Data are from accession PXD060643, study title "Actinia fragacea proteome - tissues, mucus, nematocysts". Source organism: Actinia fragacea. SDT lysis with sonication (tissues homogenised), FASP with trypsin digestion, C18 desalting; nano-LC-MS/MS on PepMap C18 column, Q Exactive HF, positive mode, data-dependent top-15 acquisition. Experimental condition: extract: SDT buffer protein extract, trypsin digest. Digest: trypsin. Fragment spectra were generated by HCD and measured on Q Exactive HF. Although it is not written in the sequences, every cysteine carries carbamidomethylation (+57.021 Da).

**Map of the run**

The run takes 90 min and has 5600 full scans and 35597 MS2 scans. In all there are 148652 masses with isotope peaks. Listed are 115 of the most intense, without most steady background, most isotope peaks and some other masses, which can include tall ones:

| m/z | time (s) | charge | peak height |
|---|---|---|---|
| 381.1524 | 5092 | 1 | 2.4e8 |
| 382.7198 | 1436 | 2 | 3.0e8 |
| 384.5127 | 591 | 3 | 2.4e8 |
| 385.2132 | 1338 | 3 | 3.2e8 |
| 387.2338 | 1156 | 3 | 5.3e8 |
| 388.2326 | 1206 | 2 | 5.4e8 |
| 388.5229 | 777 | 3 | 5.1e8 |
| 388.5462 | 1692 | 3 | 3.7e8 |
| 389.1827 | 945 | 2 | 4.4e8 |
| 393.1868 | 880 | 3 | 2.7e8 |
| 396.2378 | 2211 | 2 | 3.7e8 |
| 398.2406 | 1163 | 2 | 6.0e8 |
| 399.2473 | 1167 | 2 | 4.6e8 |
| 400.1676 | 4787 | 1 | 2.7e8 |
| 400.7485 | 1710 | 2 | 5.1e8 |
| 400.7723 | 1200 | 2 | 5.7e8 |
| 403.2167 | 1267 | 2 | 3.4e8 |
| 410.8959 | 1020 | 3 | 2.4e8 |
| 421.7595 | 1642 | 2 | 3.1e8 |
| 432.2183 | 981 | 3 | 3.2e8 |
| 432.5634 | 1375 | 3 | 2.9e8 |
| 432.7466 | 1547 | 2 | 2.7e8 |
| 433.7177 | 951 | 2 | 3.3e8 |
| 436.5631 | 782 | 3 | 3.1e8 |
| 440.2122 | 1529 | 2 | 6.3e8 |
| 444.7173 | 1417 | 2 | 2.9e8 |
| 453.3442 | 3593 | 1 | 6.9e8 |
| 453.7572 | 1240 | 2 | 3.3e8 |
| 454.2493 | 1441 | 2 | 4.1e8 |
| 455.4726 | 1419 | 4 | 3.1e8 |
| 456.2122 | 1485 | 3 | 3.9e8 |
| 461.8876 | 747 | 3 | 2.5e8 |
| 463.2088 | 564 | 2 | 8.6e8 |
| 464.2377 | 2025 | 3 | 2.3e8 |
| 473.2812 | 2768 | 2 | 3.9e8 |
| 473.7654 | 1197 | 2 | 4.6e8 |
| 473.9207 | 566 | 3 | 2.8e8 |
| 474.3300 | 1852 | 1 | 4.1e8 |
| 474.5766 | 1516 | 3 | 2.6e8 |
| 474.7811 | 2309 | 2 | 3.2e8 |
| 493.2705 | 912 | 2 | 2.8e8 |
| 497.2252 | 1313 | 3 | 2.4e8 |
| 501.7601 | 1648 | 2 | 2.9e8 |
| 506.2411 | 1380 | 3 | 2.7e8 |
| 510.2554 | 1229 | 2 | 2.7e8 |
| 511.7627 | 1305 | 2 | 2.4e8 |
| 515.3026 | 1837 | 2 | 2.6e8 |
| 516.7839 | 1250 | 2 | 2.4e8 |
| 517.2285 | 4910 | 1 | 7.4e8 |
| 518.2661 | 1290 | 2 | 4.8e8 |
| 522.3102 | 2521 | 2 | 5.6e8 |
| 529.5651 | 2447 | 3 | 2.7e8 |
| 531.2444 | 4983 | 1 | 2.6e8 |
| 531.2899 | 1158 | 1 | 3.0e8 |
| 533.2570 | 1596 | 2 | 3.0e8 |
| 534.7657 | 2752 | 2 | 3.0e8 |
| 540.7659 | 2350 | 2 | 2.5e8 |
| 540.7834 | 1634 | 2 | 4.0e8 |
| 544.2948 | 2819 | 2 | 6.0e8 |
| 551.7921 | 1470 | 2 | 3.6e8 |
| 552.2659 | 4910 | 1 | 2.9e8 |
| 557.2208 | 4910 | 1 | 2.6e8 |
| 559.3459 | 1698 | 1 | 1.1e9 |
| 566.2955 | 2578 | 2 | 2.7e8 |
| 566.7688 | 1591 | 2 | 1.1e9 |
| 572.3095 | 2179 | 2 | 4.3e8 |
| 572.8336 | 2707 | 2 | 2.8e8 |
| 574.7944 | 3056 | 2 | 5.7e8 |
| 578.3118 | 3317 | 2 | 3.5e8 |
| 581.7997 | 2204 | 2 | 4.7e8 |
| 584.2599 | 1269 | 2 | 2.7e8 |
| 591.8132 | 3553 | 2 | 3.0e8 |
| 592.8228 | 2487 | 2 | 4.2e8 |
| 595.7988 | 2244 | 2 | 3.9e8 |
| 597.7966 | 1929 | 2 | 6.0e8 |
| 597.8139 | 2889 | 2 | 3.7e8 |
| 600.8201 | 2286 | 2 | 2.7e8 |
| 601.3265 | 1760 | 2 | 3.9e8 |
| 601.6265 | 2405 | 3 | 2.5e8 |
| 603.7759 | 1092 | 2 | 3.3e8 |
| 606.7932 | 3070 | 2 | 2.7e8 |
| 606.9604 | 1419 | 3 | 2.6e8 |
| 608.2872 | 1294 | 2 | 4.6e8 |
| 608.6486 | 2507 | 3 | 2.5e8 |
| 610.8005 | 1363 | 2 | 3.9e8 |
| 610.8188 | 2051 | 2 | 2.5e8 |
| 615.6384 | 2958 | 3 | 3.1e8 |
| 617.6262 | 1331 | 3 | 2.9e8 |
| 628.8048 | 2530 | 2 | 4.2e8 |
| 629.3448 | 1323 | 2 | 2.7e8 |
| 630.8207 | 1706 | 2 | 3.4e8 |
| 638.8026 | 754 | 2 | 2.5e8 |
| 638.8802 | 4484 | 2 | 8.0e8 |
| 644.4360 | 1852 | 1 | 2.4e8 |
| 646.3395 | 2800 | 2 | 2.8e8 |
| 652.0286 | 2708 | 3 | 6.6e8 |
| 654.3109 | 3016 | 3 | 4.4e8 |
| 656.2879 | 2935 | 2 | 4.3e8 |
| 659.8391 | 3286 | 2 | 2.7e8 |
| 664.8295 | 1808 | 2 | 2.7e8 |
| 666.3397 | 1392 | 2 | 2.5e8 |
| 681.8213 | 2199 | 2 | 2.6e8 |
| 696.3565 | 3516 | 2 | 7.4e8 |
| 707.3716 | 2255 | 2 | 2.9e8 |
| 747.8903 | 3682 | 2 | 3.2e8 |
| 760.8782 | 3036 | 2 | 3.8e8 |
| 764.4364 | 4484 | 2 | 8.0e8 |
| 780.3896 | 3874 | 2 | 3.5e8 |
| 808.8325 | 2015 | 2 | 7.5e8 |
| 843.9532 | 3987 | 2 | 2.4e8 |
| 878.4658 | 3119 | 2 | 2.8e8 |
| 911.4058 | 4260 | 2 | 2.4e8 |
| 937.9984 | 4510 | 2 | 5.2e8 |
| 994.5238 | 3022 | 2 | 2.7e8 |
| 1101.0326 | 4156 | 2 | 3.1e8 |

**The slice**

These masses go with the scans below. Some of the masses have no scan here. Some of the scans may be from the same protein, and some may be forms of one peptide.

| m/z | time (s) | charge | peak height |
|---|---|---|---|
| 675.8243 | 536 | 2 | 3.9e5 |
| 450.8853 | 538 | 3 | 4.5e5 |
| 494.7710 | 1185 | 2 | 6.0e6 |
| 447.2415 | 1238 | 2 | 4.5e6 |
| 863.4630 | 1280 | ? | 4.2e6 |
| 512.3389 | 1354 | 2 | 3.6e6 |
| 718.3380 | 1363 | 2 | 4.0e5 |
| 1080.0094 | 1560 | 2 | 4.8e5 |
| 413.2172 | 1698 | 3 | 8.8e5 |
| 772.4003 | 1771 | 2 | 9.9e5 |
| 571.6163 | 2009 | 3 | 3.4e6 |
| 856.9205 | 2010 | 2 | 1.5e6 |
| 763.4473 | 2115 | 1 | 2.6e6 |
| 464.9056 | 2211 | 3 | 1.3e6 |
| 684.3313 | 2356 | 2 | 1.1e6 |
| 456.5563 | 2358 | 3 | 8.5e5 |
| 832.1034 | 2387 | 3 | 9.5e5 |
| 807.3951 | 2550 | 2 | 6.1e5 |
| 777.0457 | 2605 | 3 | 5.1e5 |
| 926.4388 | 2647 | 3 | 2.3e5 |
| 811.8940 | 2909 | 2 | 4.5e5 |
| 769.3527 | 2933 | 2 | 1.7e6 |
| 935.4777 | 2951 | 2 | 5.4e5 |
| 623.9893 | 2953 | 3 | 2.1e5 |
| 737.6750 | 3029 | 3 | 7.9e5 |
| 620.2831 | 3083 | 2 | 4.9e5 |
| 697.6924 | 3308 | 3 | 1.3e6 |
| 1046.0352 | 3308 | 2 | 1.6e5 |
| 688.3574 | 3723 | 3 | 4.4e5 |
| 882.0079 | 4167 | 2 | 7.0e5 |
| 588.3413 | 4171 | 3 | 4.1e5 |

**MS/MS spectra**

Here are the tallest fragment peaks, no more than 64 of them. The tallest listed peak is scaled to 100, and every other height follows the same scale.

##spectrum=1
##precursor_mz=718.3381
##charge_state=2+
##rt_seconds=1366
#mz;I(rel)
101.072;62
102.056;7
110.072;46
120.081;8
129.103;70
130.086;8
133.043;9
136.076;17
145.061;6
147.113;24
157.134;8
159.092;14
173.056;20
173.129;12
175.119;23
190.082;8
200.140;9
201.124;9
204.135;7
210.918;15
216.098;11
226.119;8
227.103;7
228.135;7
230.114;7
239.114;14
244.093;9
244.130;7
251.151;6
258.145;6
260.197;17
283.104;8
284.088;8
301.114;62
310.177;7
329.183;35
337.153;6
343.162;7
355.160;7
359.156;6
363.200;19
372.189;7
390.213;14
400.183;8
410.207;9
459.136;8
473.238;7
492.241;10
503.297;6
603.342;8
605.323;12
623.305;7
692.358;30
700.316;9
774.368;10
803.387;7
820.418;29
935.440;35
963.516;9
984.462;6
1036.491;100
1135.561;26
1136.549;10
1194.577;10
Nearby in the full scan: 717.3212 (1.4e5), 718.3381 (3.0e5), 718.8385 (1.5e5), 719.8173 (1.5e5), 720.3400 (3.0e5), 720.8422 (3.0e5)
Likeliest peptide: GDQVTDQSLESTR, 0.99
From: Synaptosomal-associated protein (LOC116295592, A0A6P8I3A1, Actinia tenebrosa)
Assigned peaks: 101.072 is imm Q | 102.056 is imm E | 145.061 is a2 | 173.056 is b2 | 175.119 is y1 | 283.104 is b3-H2O | 284.088 is b3-NH3 | 301.114 is b3 | 329.183 is internal-QVT | 343.162 is internal-DQV | 363.200 is y3 | 372.189 is a4 | 400.183 is b4 | 492.241 is y4 | 605.323 is y5 | 623.305 is y11-H2O++ | 692.358 is y6 | 803.387 is y7-NH3 | 820.418 is y7 | 935.440 is y8 | 1036.491 is y9 | 1135.561 is y10

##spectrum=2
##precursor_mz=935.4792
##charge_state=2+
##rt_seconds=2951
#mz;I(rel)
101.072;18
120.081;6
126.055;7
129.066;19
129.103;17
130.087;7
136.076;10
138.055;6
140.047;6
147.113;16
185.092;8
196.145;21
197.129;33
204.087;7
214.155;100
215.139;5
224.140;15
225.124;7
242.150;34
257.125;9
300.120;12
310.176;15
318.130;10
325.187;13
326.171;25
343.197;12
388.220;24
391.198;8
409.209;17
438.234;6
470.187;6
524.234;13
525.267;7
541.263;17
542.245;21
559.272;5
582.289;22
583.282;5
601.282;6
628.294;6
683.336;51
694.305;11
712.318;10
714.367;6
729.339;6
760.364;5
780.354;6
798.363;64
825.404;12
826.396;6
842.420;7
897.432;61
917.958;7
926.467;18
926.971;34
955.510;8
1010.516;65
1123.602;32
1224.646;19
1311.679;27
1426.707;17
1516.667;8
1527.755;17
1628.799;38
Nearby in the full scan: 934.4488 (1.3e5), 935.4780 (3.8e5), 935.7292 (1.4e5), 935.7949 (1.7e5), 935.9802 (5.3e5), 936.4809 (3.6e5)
Likeliest peptide: QITTDSTLLVDTGSQYK, 0.99
From: Xaa-Pro aminopeptidase 1-like (LOC116306636, A0A6P8J514, Actinia tenebrosa)
Assigned peaks: 101.072 is a1 | 129.103 is y1-H2O | 130.087 is y1-NH3 | 136.076 is imm Y | 147.113 is y1 | 197.129 is internal-IT-H2O | 214.155 is a2 | 215.139 is internal-IT | 224.140 is b2-H2O | 225.124 is b2-NH3 | 242.150 is b2 | 300.120 is internal-TTD-H2O | 310.176 is y2 | 318.130 is internal-TTD | 325.187 is b3-H2O | 326.171 is b3-NH3 | 343.197 is b3 | 438.234 is y3 | 525.267 is y4 | 541.263 is b5-H2O | 542.245 is b5-NH3 | 559.272 is b5 | 582.289 is y5 | 628.294 is b6-H2O | 683.336 is y6 | 729.339 is b7-H2O | 780.354 is y7-H2O | 798.363 is y7 | 842.420 is b8-H2O | 897.432 is y8 | 926.467 is prec-H2O++ | 926.971 is prec-NH3++ | 955.510 is b9-H2O | 1010.516 is y9 | 1123.602 is y10 | 1224.646 is y11 | 1311.679 is y12 | 1426.707 is y13 | 1527.755 is y14 | 1628.799 is y15

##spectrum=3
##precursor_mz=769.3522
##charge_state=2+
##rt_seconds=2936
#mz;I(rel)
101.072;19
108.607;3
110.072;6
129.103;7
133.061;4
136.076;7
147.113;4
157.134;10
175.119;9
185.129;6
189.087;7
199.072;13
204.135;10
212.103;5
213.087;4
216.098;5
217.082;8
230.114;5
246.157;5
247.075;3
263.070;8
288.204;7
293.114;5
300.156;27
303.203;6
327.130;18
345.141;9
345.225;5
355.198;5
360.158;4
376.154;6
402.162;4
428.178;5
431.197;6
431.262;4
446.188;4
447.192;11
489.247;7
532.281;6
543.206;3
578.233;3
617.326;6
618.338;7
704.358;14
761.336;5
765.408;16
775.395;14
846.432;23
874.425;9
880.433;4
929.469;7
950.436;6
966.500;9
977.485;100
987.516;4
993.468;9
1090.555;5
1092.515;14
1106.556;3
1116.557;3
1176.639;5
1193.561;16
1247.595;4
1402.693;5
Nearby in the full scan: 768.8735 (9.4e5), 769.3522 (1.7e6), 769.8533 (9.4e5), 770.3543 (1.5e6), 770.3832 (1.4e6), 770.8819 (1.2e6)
Likeliest peptide: DTQTDPDFCIVAR, 0.99
From: phosphoenolpyruvate mutase (LOC116289673, A0A6P8HIR7, Actinia tenebrosa)
Assigned peaks: 101.072 is imm Q | 175.119 is y1 | 189.087 is a2 | 199.072 is b2-H2O | 212.103 is internal-TQ-H2O | 213.087 is internal-DP | 217.082 is b2 | 230.114 is internal-TQ | 246.157 is y2 | 327.130 is b3-H2O | 345.141 is b3 | 345.225 is y3 | 360.158 is internal-PDF | 428.178 is b4-H2O | 446.188 is b4 | 489.247 is y8++ | 543.206 is b5-H2O | 618.338 is y5 | 765.408 is y6 | 880.433 is y7 | 977.485 is y8 | 1092.515 is y9 | 1193.561 is y10
Another precursor seems to contribute: ALDM(+15.99)IMAASGEQVGK, charge 2, m/z 768.88; its peaks: 147.113 is y1 | 185.129 is b2 | 204.135 is y2 | 300.156 is b3 | 303.203 is y3 | 431.262 is y4 | 447.192 is b4 | 617.326 is y6 | 704.358 is y7 | 775.395 is y8 | 846.432 is y9 | 1090.555 is y11

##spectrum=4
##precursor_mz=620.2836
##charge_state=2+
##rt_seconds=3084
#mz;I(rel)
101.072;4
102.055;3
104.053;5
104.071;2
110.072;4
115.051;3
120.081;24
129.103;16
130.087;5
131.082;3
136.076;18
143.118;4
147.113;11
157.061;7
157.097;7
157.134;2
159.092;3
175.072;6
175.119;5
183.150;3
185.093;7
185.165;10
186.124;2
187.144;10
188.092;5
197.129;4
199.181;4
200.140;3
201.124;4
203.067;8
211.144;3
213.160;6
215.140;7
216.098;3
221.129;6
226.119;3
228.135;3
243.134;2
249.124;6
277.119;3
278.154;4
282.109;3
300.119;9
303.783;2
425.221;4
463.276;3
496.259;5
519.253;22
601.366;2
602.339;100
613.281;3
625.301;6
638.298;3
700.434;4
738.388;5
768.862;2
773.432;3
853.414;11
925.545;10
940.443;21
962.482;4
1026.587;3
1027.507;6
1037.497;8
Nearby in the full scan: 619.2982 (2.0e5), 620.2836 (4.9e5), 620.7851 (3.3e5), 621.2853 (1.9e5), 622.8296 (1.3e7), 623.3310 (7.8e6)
Likeliest peptide: SDPSDIEAFMK, 0.99
From: phosphoenolpyruvate mutase (LOC116289673, A0A6P8HIR7, Actinia tenebrosa)
Assigned peaks: 102.055 is imm E | 104.053 is imm M | 120.081 is imm F | 129.103 is y1-H2O | 130.087 is y1-NH3 | 147.113 is y1 | 175.072 is a2 | 203.067 is b2 | 278.154 is y2 | 282.109 is b3-H2O | 300.119 is b3 | 425.221 is y3 | 496.259 is y4 | 519.253 is y9++ | 613.281 is internal-PSDIEA | 625.301 is y5 | 738.388 is y6 | 853.414 is y7 | 940.443 is y8 | 1037.497 is y9

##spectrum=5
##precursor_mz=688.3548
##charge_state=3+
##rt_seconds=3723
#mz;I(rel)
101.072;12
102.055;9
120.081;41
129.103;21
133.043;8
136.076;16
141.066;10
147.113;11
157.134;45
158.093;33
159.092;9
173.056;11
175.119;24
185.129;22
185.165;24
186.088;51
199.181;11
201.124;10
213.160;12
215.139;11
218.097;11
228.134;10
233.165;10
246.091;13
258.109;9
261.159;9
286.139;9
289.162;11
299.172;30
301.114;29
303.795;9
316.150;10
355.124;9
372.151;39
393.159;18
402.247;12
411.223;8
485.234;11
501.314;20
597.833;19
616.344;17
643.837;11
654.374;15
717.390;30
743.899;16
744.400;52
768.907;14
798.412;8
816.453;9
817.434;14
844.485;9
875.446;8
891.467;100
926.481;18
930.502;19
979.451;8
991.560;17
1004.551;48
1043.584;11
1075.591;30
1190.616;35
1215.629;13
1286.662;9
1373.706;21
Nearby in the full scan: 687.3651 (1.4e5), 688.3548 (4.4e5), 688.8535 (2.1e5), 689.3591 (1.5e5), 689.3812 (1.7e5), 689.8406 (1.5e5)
Likeliest peptide: AINMFLSAGDLNVGEDKIR, 0.90
From: Gamma-soluble NSF attachment protein (LOC116298758, A0A6P8IBZ8, Actinia tenebrosa)
Assigned peaks: 102.055 is imm E | 120.081 is imm F | 157.134 is a2 | 158.093 is y1-NH3 | 175.119 is y1 | 185.129 is b2 | 286.139 is internal-GDL | 299.172 is b3 | 393.159 is internal-NMF | 643.837 is y12++ | 717.390 is y6 | 743.899 is y14++ | 816.453 is y7 | 817.434 is y15++ | 930.502 is y8 | 1043.584 is y9 | 1215.629 is y11 | 1286.662 is y12 | 1373.706 is y13

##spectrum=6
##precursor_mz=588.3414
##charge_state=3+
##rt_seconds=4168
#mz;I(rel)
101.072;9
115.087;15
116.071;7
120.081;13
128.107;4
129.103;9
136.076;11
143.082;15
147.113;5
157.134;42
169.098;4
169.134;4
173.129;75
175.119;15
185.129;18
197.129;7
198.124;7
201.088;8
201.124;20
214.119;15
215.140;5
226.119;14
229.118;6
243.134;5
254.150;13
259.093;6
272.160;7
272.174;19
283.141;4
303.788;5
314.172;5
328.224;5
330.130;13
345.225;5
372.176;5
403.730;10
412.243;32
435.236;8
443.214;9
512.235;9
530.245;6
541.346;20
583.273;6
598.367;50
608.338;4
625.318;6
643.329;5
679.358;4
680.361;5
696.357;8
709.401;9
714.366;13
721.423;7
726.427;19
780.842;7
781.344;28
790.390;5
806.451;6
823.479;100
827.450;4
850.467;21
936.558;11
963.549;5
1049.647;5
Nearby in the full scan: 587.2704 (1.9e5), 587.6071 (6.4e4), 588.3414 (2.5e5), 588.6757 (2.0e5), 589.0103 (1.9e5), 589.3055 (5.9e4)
Likeliest peptide: ALSLAEEILPQGPVAVR, 0.99
From: Methylglutaconyl-CoA hydratase, mitochondrial-like (LOC116301613, A0A6P8IIR2, Actinia tenebrosa)
Assigned peaks: 101.072 is imm Q | 157.134 is a2 | 169.134 is internal-PV-CO | 173.129 is internal-LS-CO | 175.119 is y1 | 185.129 is b2 | 197.129 is internal-PV | 198.124 is internal-PQ-CO | 201.088 is internal-AE | 201.124 is internal-LS | 215.140 is internal-EI-CO | 226.119 is internal-PQ | 243.134 is internal-EI | 254.150 is b3-H2O | 259.093 is internal-EE | 272.160 is b3 | 283.141 is internal-PQG | 314.172 is internal-LAE | 330.130 is internal-AEE | 345.225 is y3 | 372.176 is internal-EEI | 403.730 is y8-NH3++ | 412.243 is y8++ | 443.214 is internal-LAEE | 541.346 is y5 | 598.367 is y6 | 696.357 is b7-H2O | 709.401 is y7-NH3 | 714.366 is b7 | 726.427 is y7 | 806.451 is y8-NH3 | 823.479 is y8 | 827.450 is b8 | 936.558 is y9 | 1049.647 is y10

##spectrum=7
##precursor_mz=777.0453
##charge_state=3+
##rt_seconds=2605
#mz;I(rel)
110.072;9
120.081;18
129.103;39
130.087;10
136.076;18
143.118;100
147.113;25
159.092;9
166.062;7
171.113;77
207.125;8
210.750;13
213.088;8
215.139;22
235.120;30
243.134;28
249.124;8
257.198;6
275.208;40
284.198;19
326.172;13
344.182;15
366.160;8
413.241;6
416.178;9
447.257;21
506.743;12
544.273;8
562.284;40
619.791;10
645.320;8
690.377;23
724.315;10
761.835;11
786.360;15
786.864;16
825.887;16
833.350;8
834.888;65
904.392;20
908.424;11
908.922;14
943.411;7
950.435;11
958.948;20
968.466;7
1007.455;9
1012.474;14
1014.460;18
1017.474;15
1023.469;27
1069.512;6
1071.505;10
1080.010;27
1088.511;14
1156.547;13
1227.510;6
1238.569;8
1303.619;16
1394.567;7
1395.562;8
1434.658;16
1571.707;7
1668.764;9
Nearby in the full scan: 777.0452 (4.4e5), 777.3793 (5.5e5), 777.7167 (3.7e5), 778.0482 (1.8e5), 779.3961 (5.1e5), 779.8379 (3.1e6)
Likeliest peptide: no confident match

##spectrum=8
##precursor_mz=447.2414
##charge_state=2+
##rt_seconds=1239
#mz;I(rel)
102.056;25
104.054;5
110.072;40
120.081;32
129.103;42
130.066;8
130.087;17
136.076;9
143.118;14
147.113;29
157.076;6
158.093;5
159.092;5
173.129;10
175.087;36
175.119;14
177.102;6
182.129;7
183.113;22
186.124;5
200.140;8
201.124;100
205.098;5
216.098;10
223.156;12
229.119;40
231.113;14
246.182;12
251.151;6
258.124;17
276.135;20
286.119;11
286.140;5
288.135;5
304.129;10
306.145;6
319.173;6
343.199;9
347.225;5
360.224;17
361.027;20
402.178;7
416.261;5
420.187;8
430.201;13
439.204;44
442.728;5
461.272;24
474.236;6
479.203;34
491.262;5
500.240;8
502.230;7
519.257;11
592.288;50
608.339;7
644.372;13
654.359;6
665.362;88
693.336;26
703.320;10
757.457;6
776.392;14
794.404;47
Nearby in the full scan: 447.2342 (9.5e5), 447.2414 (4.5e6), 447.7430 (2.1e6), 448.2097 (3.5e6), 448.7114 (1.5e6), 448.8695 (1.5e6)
Likeliest peptide: VEGFTNVK, 0.99
From: PDZ domain-containing protein GIPC1-like (LOC116293059, A0A6P8HKH9, Actinia tenebrosa)
Assigned peaks: 102.056 is imm E | 120.081 is imm F | 129.103 is y1-H2O | 130.087 is y1-NH3 | 147.113 is y1 | 201.124 is a2 | 229.119 is b2 | 246.182 is y2 | 286.140 is b3 | 288.135 is internal-GFT-H2O | 306.145 is internal-GFT | 343.199 is y3-NH3 | 360.224 is y3 | 420.187 is internal-GFTN | 461.272 is y4 | 608.339 is y5 | 665.362 is y6 | 776.392 is y7-H2O | 794.404 is y7

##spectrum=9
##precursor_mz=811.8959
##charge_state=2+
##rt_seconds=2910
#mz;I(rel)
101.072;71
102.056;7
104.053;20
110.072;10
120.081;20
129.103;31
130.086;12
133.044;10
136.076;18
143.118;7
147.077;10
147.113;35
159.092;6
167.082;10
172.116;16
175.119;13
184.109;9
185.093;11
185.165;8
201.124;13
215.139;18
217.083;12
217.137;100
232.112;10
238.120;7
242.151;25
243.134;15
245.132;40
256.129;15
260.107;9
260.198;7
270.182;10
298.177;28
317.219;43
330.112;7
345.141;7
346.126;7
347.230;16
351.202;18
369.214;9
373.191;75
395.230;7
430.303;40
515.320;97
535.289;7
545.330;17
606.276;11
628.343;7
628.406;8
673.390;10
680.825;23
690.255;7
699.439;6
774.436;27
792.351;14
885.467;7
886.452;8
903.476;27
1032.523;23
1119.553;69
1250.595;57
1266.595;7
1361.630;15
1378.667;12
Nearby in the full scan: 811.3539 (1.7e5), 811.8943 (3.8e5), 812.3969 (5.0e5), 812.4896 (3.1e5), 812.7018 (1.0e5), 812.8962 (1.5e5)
Likeliest peptide: MLQMSEETQDIGIK, 0.99
From: Synaptosomal-associated protein (LOC116295592, A0A6P8I3A1, Actinia tenebrosa)
Assigned peaks: 101.072 is imm Q | 102.056 is imm E | 104.053 is imm M | 129.103 is y1-H2O | 130.086 is y1-NH3 | 147.113 is y1 | 217.083 is internal-SE | 217.137 is a2 | 232.112 is internal-QM-CO | 242.151 is internal-LQ | 245.132 is b2 | 260.107 is internal-QM | 260.198 is y2 | 317.219 is y3 | 345.141 is internal-TQD | 346.126 is internal-SEE | 373.191 is b3 | 430.303 is y4 | 545.330 is y5 | 673.390 is y6 | 680.825 is y12-H2O++ | 774.436 is y7 | 885.467 is y8-H2O | 886.452 is y8-NH3 | 903.476 is y8 | 1032.523 is y9 | 1119.553 is y10 | 1250.595 is y11 | 1361.630 is y12-NH3

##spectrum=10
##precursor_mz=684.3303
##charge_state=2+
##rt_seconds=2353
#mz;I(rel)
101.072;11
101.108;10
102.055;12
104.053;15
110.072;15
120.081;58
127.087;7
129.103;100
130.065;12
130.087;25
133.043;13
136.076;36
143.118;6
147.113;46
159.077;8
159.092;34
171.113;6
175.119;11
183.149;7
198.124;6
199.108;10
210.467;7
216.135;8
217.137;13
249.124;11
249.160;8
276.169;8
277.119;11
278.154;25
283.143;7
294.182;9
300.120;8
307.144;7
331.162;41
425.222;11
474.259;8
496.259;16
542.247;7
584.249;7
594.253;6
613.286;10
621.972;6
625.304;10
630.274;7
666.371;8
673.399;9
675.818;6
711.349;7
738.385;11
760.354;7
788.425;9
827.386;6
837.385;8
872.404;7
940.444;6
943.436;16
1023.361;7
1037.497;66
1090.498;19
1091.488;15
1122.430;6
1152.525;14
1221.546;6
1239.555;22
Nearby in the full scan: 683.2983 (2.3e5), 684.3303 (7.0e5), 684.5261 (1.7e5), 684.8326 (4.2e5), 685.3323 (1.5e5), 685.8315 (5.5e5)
Compared with scan 4, this peptide measures about 128.09 Da heavier. The peaks in common include scan 4's y1, y2, y3, y4, y5, y6, y8 and y9. Moved by the same mass: that scan's b2 to 331.162 (b3 here).
Likeliest peptide: KSDPSDIEAFMK, 0.99
From: phosphoenolpyruvate mutase (LOC116289673, A0A6P8HIR7, Actinia tenebrosa)
Assigned peaks: 101.108 is a1 | 102.055 is imm E | 104.053 is imm M | 120.081 is imm F | 129.103 is y1-H2O | 130.087 is y1-NH3 | 147.113 is y1 | 198.124 is b2-H2O | 199.108 is b2-NH3 | 216.135 is b2 | 278.154 is y2 | 300.120 is internal-SDP | 331.162 is b3 | 425.222 is y3 | 496.259 is y4 | 542.247 is internal-PSDIE | 613.286 is internal-PSDIEA | 625.304 is y5 | 630.274 is b6 | 675.818 is prec-NH3++ | 738.385 is y6 | 872.404 is b8 | 940.444 is y8 | 943.436 is b9 | 1037.497 is y9 | 1090.498 is b10 | 1152.525 is y10 | 1221.546 is b11 | 1239.555 is y11

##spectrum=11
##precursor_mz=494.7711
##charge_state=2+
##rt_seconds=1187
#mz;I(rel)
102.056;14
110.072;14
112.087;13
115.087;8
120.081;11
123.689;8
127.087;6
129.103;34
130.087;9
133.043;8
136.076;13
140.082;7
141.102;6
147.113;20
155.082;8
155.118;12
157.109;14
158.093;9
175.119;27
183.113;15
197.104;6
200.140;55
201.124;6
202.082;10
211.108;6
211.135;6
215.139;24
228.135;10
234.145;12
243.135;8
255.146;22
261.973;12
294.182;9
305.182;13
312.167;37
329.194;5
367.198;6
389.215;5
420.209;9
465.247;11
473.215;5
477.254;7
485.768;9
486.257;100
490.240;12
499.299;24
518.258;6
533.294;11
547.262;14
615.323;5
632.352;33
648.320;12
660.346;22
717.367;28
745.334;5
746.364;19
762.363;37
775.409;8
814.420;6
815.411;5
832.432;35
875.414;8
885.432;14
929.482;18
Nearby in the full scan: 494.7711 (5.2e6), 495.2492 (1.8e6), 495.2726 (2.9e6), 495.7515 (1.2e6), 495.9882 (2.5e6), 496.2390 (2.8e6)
Likeliest peptide: RGFEGIGPR, 0.99
From: PDZ domain-containing protein GIPC1-like (LOC116293059, A0A6P8HKH9, Actinia tenebrosa)
Assigned peaks: 102.056 is imm E | 112.087 is imm R-NH3 | 120.081 is imm F | 157.109 is y1-H2O | 158.093 is y1-NH3 | 175.119 is y1 | 197.104 is b2-NH3 | 228.135 is internal-GIG | 255.146 is y2-NH3 | 312.167 is y3-NH3 | 329.194 is y3 | 473.215 is b4-NH3 | 485.768 is prec-H2O++ | 486.257 is prec-NH3++ | 490.240 is b4 | 499.299 is y5 | 547.262 is b5 | 632.352 is a6 | 660.346 is b6 | 717.367 is b7 | 775.409 is y7 | 814.420 is b8 | 815.411 is y8-NH3 | 832.432 is y8

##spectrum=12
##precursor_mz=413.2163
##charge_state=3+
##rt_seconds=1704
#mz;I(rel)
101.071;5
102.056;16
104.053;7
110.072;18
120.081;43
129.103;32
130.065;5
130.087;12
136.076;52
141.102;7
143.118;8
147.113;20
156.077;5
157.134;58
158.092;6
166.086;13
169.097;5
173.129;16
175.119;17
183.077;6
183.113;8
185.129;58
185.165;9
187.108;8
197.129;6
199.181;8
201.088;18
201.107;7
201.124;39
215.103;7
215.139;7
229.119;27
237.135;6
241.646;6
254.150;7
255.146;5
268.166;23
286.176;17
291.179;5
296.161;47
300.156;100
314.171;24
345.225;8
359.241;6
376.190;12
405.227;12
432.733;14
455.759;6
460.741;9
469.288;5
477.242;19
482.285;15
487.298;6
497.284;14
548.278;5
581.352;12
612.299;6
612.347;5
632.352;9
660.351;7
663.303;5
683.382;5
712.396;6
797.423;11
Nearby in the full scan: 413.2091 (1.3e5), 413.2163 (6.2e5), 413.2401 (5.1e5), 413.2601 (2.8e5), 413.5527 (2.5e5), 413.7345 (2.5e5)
Likeliest peptide: EGIEPMVHAVR, 0.99
From: Gamma-soluble NSF attachment protein (LOC116298758, A0A6P8IBZ8, Actinia tenebrosa)
Assigned peaks: 102.056 is a1 | 104.053 is imm M | 110.072 is imm H | 158.092 is y1-NH3 | 175.119 is y1 | 241.646 is y4++ | 291.179 is y5++ | 300.156 is b3 | 345.225 is y3 | 405.227 is y7++ | 460.741 is y8-H2O++ | 482.285 is y4 | 581.352 is y5 | 712.396 is y6

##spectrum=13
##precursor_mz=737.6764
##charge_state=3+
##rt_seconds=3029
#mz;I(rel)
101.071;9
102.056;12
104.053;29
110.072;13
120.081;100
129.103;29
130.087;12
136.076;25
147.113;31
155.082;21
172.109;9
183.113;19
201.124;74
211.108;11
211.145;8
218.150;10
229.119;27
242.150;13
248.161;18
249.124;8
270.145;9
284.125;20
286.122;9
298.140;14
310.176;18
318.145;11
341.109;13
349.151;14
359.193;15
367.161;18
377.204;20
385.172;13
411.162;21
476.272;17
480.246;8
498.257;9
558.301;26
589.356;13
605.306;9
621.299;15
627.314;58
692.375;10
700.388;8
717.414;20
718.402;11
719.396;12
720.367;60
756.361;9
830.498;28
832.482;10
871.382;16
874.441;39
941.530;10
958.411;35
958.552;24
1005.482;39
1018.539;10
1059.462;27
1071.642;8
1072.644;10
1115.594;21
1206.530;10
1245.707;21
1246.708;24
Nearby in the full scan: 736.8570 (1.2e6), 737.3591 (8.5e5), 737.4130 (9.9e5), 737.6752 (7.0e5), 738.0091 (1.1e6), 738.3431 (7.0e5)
Likeliest peptide: SGEHPIVPGMFTSDEPGYYK, 0.99
From: Xaa-Pro aminopeptidase 1-like (LOC116306636, A0A6P8J514, Actinia tenebrosa)
Assigned peaks: 102.056 is imm E | 104.053 is imm M | 110.072 is imm H | 120.081 is imm F | 129.103 is y1-H2O | 130.087 is y1-NH3 | 136.076 is imm Y | 147.113 is y1 | 155.082 is internal-PG | 211.145 is internal-PI | 249.124 is internal-FT | 284.125 is internal-EPG | 286.122 is internal-PGM | 310.176 is y2 | 318.145 is internal-PGY | 411.162 is b4 | 621.299 is b6 | 627.314 is y5 | 692.375 is a7 | 720.367 is b7 | 756.361 is y6 | 871.382 is y7 | 874.441 is b9 | 958.411 is y8 | 1005.482 is b10 | 1059.462 is y9 | 1206.530 is y10

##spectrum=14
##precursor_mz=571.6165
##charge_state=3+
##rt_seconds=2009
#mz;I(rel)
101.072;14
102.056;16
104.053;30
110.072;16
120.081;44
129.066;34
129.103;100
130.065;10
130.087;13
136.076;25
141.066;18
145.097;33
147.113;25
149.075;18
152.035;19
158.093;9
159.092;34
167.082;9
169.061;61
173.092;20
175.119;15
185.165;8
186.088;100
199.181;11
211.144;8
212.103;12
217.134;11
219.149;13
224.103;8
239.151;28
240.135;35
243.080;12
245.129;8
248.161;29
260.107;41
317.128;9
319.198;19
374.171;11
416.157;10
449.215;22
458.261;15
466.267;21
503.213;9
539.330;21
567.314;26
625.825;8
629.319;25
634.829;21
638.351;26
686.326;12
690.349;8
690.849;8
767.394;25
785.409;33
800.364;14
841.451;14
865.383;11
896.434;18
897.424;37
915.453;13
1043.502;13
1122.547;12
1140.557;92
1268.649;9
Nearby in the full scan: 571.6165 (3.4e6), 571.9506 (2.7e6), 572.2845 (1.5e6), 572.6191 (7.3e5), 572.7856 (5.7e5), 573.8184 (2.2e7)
Likeliest peptide: GQMQKPFEEATFATK, 0.99
From: Peptidyl-prolyl cis-trans isomerase (LOC116304952, A0A6P8IUJ7, Actinia tenebrosa)
Assigned peaks: 101.072 is imm Q | 102.056 is imm E | 104.053 is imm M | 120.081 is imm F | 129.103 is y1-H2O | 130.087 is y1-NH3 | 145.097 is internal-AT-CO | 147.113 is y1 | 158.093 is a2 | 169.061 is b2-NH3 | 173.092 is internal-AT | 186.088 is b2 | 217.134 is internal-PF-CO | 245.129 is internal-PF | 248.161 is y2 | 260.107 is internal-QM | 317.128 is b3 | 319.198 is y3 | 374.171 is internal-PFE | 466.267 is y4 | 503.213 is internal-PFEE | 567.314 is y5 | 625.825 is y11-H2O++ | 634.829 is y11++ | 638.351 is y6 | 690.349 is y12-NH3++ | 690.849 is y12-NH3++ iso1 | 767.394 is y7 | 896.434 is y8 | 1043.502 is y9 | 1122.547 is y10-H2O | 1140.557 is y10 | 1268.649 is y11

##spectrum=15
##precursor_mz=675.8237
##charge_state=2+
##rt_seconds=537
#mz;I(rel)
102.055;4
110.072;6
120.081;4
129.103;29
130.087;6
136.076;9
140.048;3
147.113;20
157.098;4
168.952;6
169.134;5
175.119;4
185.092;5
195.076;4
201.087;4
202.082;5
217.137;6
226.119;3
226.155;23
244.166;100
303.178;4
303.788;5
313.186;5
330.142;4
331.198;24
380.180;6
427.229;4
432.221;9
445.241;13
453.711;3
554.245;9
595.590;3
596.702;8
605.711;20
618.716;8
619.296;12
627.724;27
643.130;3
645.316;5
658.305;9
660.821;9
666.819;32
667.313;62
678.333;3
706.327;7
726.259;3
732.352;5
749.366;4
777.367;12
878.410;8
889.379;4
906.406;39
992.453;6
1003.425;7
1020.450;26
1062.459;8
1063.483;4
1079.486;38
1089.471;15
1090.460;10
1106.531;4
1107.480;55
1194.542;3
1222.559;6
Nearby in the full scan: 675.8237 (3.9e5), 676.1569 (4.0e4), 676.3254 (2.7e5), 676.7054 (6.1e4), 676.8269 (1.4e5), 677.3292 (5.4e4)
Likeliest peptide: RGGSNFSAENSPK, 0.99
From: PDZ domain-containing protein GIPC1-like (LOC116293059, A0A6P8HKH9, Actinia tenebrosa)
Assigned peaks: 102.055 is imm E | 120.081 is imm F | 129.103 is y1-H2O | 130.087 is y1-NH3 | 147.113 is y1 | 157.098 is internal-SP-CO | 185.092 is internal-SP | 201.087 is internal-AE | 202.082 is internal-SN | 226.155 is y2-H2O | 244.166 is y2 | 313.186 is y3-H2O | 331.198 is y3 | 380.180 is b8-H2O++ | 427.229 is y4-H2O | 445.241 is y4 | 453.711 is b9++ | 554.245 is b11++ | 619.296 is b6 | 645.316 is y6 | 666.819 is prec-H2O++ | 667.313 is prec-NH3++ | 678.333 is a7 | 706.327 is b7 | 732.352 is y7 | 749.366 is a8 | 777.367 is b8 | 878.410 is a9 | 889.379 is b9-NH3 | 906.406 is b9 | 992.453 is a10 | 1003.425 is b10-NH3 | 1020.450 is b10 | 1079.486 is a11 | 1089.471 is b11-H2O | 1090.460 is b11-NH3 | 1107.480 is b11 | 1194.542 is y12

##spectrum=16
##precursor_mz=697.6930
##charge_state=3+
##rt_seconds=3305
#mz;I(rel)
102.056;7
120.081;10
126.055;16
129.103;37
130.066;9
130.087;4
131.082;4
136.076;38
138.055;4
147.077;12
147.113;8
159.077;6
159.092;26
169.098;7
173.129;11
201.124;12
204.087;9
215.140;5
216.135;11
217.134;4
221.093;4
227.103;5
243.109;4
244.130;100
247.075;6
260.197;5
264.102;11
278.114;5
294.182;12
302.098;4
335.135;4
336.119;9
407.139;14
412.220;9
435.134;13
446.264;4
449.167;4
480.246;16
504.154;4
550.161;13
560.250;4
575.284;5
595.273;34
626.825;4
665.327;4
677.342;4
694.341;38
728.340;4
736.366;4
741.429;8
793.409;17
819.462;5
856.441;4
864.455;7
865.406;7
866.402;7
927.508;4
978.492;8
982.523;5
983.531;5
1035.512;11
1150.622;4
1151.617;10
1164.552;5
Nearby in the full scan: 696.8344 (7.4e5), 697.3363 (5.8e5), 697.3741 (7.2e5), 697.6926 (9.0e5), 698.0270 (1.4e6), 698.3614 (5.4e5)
Likeliest peptide: ISKPAPFWEGNAVVN(+0.98)GEFK, 0.99
From: thioredoxin-dependent peroxiredoxin (LOC116302337, A0A6P8IL11, Actinia tenebrosa)
Assigned peaks: 102.056 is imm E | 120.081 is imm F | 129.103 is y1-H2O | 130.087 is y1-NH3 | 147.113 is y1 | 159.092 is imm W | 173.129 is a2 | 201.124 is b2 | 243.109 is internal-GNA | 294.182 is y2 | 302.098 is internal-N(+0.98)GE | 449.167 is internal-N(+0.98)GEF | 480.246 is y4 | 560.250 is internal-PFWE | 595.273 is y5 | 694.341 is y6 | 728.340 is internal-PAPFWE | 741.429 is b7 | 793.409 is y7 | 864.455 is y8 | 927.508 is b8 | 978.492 is y9 | 1035.512 is y10 | 1164.552 is y11

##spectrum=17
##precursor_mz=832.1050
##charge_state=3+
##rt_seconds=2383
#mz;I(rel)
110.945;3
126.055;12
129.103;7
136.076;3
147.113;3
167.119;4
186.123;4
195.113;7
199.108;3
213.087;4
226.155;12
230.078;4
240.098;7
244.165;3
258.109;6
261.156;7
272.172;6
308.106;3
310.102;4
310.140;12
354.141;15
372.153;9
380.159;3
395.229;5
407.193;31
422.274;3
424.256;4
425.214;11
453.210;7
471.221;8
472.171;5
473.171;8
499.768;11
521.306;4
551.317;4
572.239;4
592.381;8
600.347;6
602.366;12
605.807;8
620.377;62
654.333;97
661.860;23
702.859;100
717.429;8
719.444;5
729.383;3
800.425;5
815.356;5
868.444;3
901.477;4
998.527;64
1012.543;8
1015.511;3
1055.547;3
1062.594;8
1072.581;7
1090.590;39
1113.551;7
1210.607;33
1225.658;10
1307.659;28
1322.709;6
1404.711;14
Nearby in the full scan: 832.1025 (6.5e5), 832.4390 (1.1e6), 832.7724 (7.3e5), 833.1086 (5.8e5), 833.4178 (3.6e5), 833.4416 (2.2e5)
Likeliest peptide: EQNVPKPTPVPPPDPTAETQVPR, 0.99
From: PDZ domain-containing protein GIPC1-like (LOC116293059, A0A6P8HKH9, Actinia tenebrosa)
Assigned peaks: 167.119 is internal-PP-CO | 186.123 is y3++ | 195.113 is internal-PP | 199.108 is internal-PT | 213.087 is internal-PD | 226.155 is internal-PK | 240.098 is b2-H2O | 258.109 is b2 | 272.172 is y2 | 310.140 is internal-PPD | 354.141 is b3-H2O | 372.153 is b3 | 395.229 is internal-PTPV | 407.193 is internal-PPPD | 422.274 is internal-VPKP | 424.256 is internal-PKPT | 453.210 is b4-H2O | 471.221 is b4 | 499.768 is y9++ | 521.306 is internal-PKPTP | 600.347 is y5 | 605.807 is y11++ | 620.377 is internal-PKPTPV | 654.333 is y12++ | 702.859 is y13++ | 729.383 is y6 | 800.425 is y7 | 901.477 is y8 | 998.527 is y9 | 1012.543 is y19++ | 1062.594 is a10 | 1072.581 is b10-H2O | 1090.590 is b10 | 1113.551 is y10 | 1210.607 is y11 | 1307.659 is y12 | 1404.711 is y13

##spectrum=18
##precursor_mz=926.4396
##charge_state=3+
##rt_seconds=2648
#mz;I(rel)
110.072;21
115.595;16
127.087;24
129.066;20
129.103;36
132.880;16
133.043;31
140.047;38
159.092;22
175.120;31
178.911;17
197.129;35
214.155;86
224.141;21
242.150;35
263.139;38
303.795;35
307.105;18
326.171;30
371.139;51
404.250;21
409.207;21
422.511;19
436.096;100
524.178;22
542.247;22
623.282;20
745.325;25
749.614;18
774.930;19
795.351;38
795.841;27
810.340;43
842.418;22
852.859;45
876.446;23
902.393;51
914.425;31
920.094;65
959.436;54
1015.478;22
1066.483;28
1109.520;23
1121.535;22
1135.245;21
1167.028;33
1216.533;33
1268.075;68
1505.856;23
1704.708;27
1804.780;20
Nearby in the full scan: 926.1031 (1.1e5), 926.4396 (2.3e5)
Likeliest peptide: QITTDSTLLVDTGSQYKDGTCDTTR picked at isotope +1, 0.90
From: Xaa-Pro aminopeptidase 1-like (LOC116306636, A0A6P8J514, Actinia tenebrosa)
Assigned peaks: 133.043 is imm C(cam) | 175.120 is y1 | 214.155 is a2 | 224.141 is b2-H2O | 242.150 is b2 | 326.171 is b3-NH3 | 542.247 is b5-NH3 | 795.351 is y14++ | 810.340 is y7 | 842.418 is b8-H2O | 852.859 is y15++ | 902.393 is y16++ | 920.094 is prec-H2O+++ | 1015.478 is y18++ | 1109.520 is y20++ | 1167.028 is y21++ | 1216.533 is y10 | 1268.075 is y23++ | 1704.708 is y15

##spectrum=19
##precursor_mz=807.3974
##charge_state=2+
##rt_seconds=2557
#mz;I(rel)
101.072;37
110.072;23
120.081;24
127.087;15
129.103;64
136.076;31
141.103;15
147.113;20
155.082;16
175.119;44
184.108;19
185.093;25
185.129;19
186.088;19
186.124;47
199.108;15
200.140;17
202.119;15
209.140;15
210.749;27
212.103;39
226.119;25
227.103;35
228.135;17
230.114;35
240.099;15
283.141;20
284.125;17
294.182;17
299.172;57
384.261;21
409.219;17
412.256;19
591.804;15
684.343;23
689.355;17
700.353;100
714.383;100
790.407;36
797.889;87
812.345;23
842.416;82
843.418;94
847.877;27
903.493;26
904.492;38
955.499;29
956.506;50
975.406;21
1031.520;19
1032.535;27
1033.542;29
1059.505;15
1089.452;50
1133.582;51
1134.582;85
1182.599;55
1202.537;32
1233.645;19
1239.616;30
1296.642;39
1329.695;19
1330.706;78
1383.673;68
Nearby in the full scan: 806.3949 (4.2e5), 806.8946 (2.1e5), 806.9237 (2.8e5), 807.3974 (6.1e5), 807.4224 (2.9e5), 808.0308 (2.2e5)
Likeliest peptide: LANLINYTSETCSK, 0.90
From: E3 ubiquitin-protein ligase RNF166-like (LOC116296617, A0A6P8HZ01, Actinia tenebrosa)
Assigned peaks: 129.103 is y1-H2O | 136.076 is imm Y | 147.113 is y1 | 185.129 is b2 | 299.172 is b3 | 384.261 is a4 | 412.256 is b4 | 812.345 is y7 | 903.493 is b8 | 975.406 is y8 | 1089.452 is y9 | 1202.537 is y10

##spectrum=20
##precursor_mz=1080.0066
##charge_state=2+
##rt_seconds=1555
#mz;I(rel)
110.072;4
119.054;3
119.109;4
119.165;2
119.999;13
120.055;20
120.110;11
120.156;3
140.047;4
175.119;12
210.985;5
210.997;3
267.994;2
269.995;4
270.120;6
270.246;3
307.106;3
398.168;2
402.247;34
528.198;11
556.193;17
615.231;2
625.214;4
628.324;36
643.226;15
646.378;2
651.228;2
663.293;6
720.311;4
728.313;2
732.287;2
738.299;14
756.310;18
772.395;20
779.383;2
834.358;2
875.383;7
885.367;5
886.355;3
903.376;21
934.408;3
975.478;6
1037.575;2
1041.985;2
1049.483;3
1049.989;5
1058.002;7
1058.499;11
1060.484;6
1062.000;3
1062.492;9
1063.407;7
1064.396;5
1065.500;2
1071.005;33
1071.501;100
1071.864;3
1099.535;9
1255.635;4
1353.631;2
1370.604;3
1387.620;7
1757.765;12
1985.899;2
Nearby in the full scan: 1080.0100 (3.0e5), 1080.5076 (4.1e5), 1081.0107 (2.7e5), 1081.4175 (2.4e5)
Likeliest peptide: QTNASTWDRPTEPASDQVR, 0.90
From: Peptidyl-prolyl cis-trans isomerase (LOC116304952, A0A6P8IUJ7, Actinia tenebrosa)
Assigned peaks: 175.119 is y1 | 398.168 is b4-NH3 | 402.247 is y3 | 628.324 is y11++ | 772.395 is y7 | 886.355 is b8-H2O | 934.408 is b17-H2O++ | 1060.484 is b9 | 1071.005 is prec-H2O++ | 1071.501 is prec-NH3++ | 1099.535 is y10 | 1255.635 is y11 | 1353.631 is y12-NH3 | 1370.604 is b12-NH3 | 1387.620 is b12 | 1757.765 is b16

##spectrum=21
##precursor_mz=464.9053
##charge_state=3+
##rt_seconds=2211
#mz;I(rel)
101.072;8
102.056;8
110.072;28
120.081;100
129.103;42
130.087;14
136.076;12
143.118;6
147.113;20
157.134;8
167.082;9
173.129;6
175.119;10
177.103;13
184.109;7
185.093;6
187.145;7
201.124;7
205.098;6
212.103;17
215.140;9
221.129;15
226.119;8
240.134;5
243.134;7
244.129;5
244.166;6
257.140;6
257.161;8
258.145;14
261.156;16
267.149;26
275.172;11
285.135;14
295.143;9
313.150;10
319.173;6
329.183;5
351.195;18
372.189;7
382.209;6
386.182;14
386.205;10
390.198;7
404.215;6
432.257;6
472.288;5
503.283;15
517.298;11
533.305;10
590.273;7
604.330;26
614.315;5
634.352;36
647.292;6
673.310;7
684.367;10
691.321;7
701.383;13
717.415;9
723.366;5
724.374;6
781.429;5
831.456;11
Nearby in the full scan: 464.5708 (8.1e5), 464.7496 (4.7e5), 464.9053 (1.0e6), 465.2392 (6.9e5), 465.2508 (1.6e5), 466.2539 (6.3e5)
Likeliest peptide: TFHFGTPSLEQK picked at isotope +1, 0.99
From: Xaa-Pro aminopeptidase 1-like (LOC116306636, A0A6P8J514, Actinia tenebrosa)
Assigned peaks: 101.072 is imm Q | 102.056 is imm E | 110.072 is imm H | 120.081 is imm F | 129.103 is y1-H2O | 130.087 is y1-NH3 | 147.113 is y1 | 167.082 is internal-PS-H2O | 173.129 is internal-SL-CO | 177.103 is internal-FG-CO | 185.093 is internal-PS | 201.124 is internal-SL | 205.098 is internal-FG | 215.140 is internal-LE-CO | 221.129 is a2 | 243.134 is internal-LE | 257.140 is internal-FH-CO | 257.161 is y2-H2O | 258.145 is y2-NH3 | 275.172 is y2 | 285.135 is internal-FH | 351.195 is y6++ | 386.182 is b3 | 386.205 is y3-H2O | 404.215 is y3 | 517.298 is y4 | 590.273 is b5 | 604.330 is y5 | 673.310 is b6-H2O | 691.321 is b6 | 701.383 is y6

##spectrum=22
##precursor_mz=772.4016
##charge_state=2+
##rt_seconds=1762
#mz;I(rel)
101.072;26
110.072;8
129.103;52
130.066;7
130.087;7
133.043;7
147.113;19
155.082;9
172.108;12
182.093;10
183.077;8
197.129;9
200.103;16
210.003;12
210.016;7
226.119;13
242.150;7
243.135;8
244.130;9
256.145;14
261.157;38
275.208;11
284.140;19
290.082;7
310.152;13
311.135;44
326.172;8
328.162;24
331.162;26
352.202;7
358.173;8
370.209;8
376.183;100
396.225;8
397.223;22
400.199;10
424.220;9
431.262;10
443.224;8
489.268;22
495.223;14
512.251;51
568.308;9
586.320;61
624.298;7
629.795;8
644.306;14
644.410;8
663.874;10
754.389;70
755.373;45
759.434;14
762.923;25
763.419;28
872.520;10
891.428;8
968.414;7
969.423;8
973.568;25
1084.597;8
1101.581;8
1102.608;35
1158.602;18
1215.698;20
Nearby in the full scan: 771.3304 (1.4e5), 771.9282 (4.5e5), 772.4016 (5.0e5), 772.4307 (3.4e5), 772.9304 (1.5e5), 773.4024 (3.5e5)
Likeliest peptide: unassigned
A peptide near this m/z would explain some peaks: QAQIETLDQQLKK, charge 2, m/z 771.93; its peaks: 147.113 is y1 | 200.103 is b2 | 275.208 is y2 | 328.162 is b3 | 644.410 is y5 | 759.434 is y6 | 872.520 is y7 | 973.568 is y8 | 1102.608 is y9 | 1215.698 is y10

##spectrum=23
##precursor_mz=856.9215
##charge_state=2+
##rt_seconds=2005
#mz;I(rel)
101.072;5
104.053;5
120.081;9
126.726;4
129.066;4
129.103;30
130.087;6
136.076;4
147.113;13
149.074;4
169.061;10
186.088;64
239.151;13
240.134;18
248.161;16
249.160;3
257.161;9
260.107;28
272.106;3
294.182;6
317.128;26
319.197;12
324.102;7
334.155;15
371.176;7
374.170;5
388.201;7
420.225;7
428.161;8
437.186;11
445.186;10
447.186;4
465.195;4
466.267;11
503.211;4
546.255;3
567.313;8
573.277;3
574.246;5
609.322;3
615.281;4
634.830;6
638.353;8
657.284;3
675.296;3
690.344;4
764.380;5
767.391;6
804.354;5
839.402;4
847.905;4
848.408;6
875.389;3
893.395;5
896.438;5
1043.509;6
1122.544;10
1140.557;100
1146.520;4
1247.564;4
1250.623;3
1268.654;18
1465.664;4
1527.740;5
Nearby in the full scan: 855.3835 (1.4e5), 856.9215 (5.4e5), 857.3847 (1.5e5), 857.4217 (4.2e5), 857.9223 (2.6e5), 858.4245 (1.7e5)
Same neutral mass as scan 14, at another charge and at about the same time. The peaks in common include scan 14's y5, y6, y7, y8, y9, y10, y11 and y11++.
Likeliest peptide: GQMQKPFEEATFATK, 0.99
From: Peptidyl-prolyl cis-trans isomerase (LOC116304952, A0A6P8IUJ7, Actinia tenebrosa)
Assigned peaks: 101.072 is imm Q | 104.053 is imm M | 120.081 is imm F | 129.103 is y1-H2O | 130.087 is y1-NH3 | 147.113 is y1 | 169.061 is b2-NH3 | 186.088 is b2 | 248.161 is y2 | 257.161 is internal-QK | 260.107 is internal-QM | 317.128 is b3 | 319.197 is y3 | 374.170 is internal-PFE | 388.201 is internal-MQK | 428.161 is b4-NH3 | 445.186 is b4 | 466.267 is y4 | 503.211 is internal-PFEE | 567.313 is y5 | 573.277 is b5 | 615.281 is b11-H2O++ | 634.830 is y11++ | 638.353 is y6 | 675.296 is internal-PFEEAT | 690.344 is y12-NH3++ | 764.380 is y13++ | 767.391 is y7 | 847.905 is prec-H2O++ | 848.408 is prec-NH3++ | 896.438 is y8 | 1043.509 is y9 | 1122.544 is y10-H2O | 1140.557 is y10 | 1146.520 is b10 | 1247.564 is b11 | 1268.654 is y11 | 1465.664 is b13 | 1527.740 is y13

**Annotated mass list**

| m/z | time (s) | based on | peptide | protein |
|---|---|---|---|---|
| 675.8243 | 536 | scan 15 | RGGSNFSAENSPK | PDZ domain-containing protein GIPC1-like (A0A6P8HKH9) |
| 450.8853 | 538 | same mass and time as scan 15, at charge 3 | RGGSNFSAENSPK | PDZ domain-containing protein GIPC1-like (A0A6P8HKH9) |
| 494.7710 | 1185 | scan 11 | RGFEGIGPR | PDZ domain-containing protein GIPC1-like (A0A6P8HKH9) |
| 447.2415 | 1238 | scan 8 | VEGFTNVK | PDZ domain-containing protein GIPC1-like (A0A6P8HKH9) |
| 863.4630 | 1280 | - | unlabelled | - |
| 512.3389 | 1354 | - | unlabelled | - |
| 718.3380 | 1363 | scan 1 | GDQVTDQSLESTR | Synaptosomal-associated protein (A0A6P8I3A1) |
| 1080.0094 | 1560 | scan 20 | QTNASTWDRPTEPASDQVR | Peptidyl-prolyl cis-trans isomerase (A0A6P8IUJ7) |
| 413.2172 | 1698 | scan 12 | EGIEPMVHAVR | Gamma-soluble NSF attachment protein (A0A6P8IBZ8) |
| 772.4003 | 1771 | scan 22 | unlabelled | - |
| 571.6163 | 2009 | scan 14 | GQMQKPFEEATFATK | Peptidyl-prolyl cis-trans isomerase (A0A6P8IUJ7) |
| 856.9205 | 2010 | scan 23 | GQMQKPFEEATFATK | Peptidyl-prolyl cis-trans isomerase (A0A6P8IUJ7) |
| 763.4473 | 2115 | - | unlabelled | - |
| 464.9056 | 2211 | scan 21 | TFHFGTPSLEQK picked at isotope +1 | Xaa-Pro aminopeptidase 1-like (A0A6P8J514) |
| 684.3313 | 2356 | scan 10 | KSDPSDIEAFMK | phosphoenolpyruvate mutase (A0A6P8HIR7) |
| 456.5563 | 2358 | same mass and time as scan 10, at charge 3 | KSDPSDIEAFMK | phosphoenolpyruvate mutase (A0A6P8HIR7) |
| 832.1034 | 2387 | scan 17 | EQNVPKPTPVPPPDPTAETQVPR | PDZ domain-containing protein GIPC1-like (A0A6P8HKH9) |
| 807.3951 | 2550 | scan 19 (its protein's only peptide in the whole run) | LANLINYTSETCSK | E3 ubiquitin-protein ligase RNF166-like (A0A6P8HZ01) (rests on one peptide) |
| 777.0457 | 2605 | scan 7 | unlabelled | - |
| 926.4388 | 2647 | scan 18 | QITTDSTLLVDTGSQYKDGTCDTTR picked at isotope +1 | Xaa-Pro aminopeptidase 1-like (A0A6P8J514) |
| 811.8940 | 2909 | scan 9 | MLQMSEETQDIGIK | Synaptosomal-associated protein (A0A6P8I3A1) |
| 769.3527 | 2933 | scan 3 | DTQTDPDFCIVAR | phosphoenolpyruvate mutase (A0A6P8HIR7) |
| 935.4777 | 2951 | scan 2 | QITTDSTLLVDTGSQYK | Xaa-Pro aminopeptidase 1-like (A0A6P8J514) |
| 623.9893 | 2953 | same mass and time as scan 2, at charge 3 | QITTDSTLLVDTGSQYK | Xaa-Pro aminopeptidase 1-like (A0A6P8J514) |
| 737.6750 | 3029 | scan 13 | SGEHPIVPGMFTSDEPGYYK | Xaa-Pro aminopeptidase 1-like (A0A6P8J514) |
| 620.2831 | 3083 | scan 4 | SDPSDIEAFMK | phosphoenolpyruvate mutase (A0A6P8HIR7) |
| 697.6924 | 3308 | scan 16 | ISKPAPFWEGNAVVN(+0.98)GEFK | thioredoxin-dependent peroxiredoxin (A0A6P8IL11) |
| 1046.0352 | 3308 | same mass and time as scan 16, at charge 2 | ISKPAPFWEGNAVVN(+0.98)GEFK | thioredoxin-dependent peroxiredoxin (A0A6P8IL11) |
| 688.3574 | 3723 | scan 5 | AINMFLSAGDLNVGEDKIR | Gamma-soluble NSF attachment protein (A0A6P8IBZ8) |
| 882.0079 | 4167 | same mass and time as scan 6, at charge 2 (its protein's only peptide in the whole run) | ALSLAEEILPQGPVAVR | Methylglutaconyl-CoA hydratase, mitochondrial-like (A0A6P8IIR2) (rests on one peptide) |
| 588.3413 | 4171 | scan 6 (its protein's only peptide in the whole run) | ALSLAEEILPQGPVAVR | Methylglutaconyl-CoA hydratase, mitochondrial-like (A0A6P8IIR2) (rests on one peptide) |

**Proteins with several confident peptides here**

- Scans 1 and 9: 2 peptides of Synaptosomal-associated protein (LOC116295592, A0A6P8I3A1, Actinia tenebrosa). These scans cover residues 18-30 and 32-45 of its 212 residues.
- Scans 2, 13, 18 and 21: 4 peptides of Xaa-Pro aminopeptidase 1-like (LOC116306636, A0A6P8J514, Actinia tenebrosa). These scans cover residues 465-501 and 571-590 of its 709 residues.
- Scans 3, 4 and 10: 3 peptides of phosphoenolpyruvate mutase (LOC116289673, A0A6P8HIR7, Actinia tenebrosa). These scans cover residues 171-183 and 217-228 of its 319 residues.
- Scans 5 and 12: 2 peptides of Gamma-soluble NSF attachment protein (LOC116298758, A0A6P8IBZ8, Actinia tenebrosa). These scans cover residues 136-165 of its 353 residues.
- Scans 8, 11, 15 and 17: 4 peptides of PDZ domain-containing protein GIPC1-like (LOC116293059, A0A6P8HKH9, Actinia tenebrosa). These scans cover residues 6-18, 87-109, 125-132 and 268-276 of its 391 residues.
- Scans 14, 20 and 23: 2 peptides of Peptidyl-prolyl cis-trans isomerase (LOC116304952, A0A6P8IUJ7, Actinia tenebrosa). These scans cover residues 25-43 and 115-129 of its 150 residues.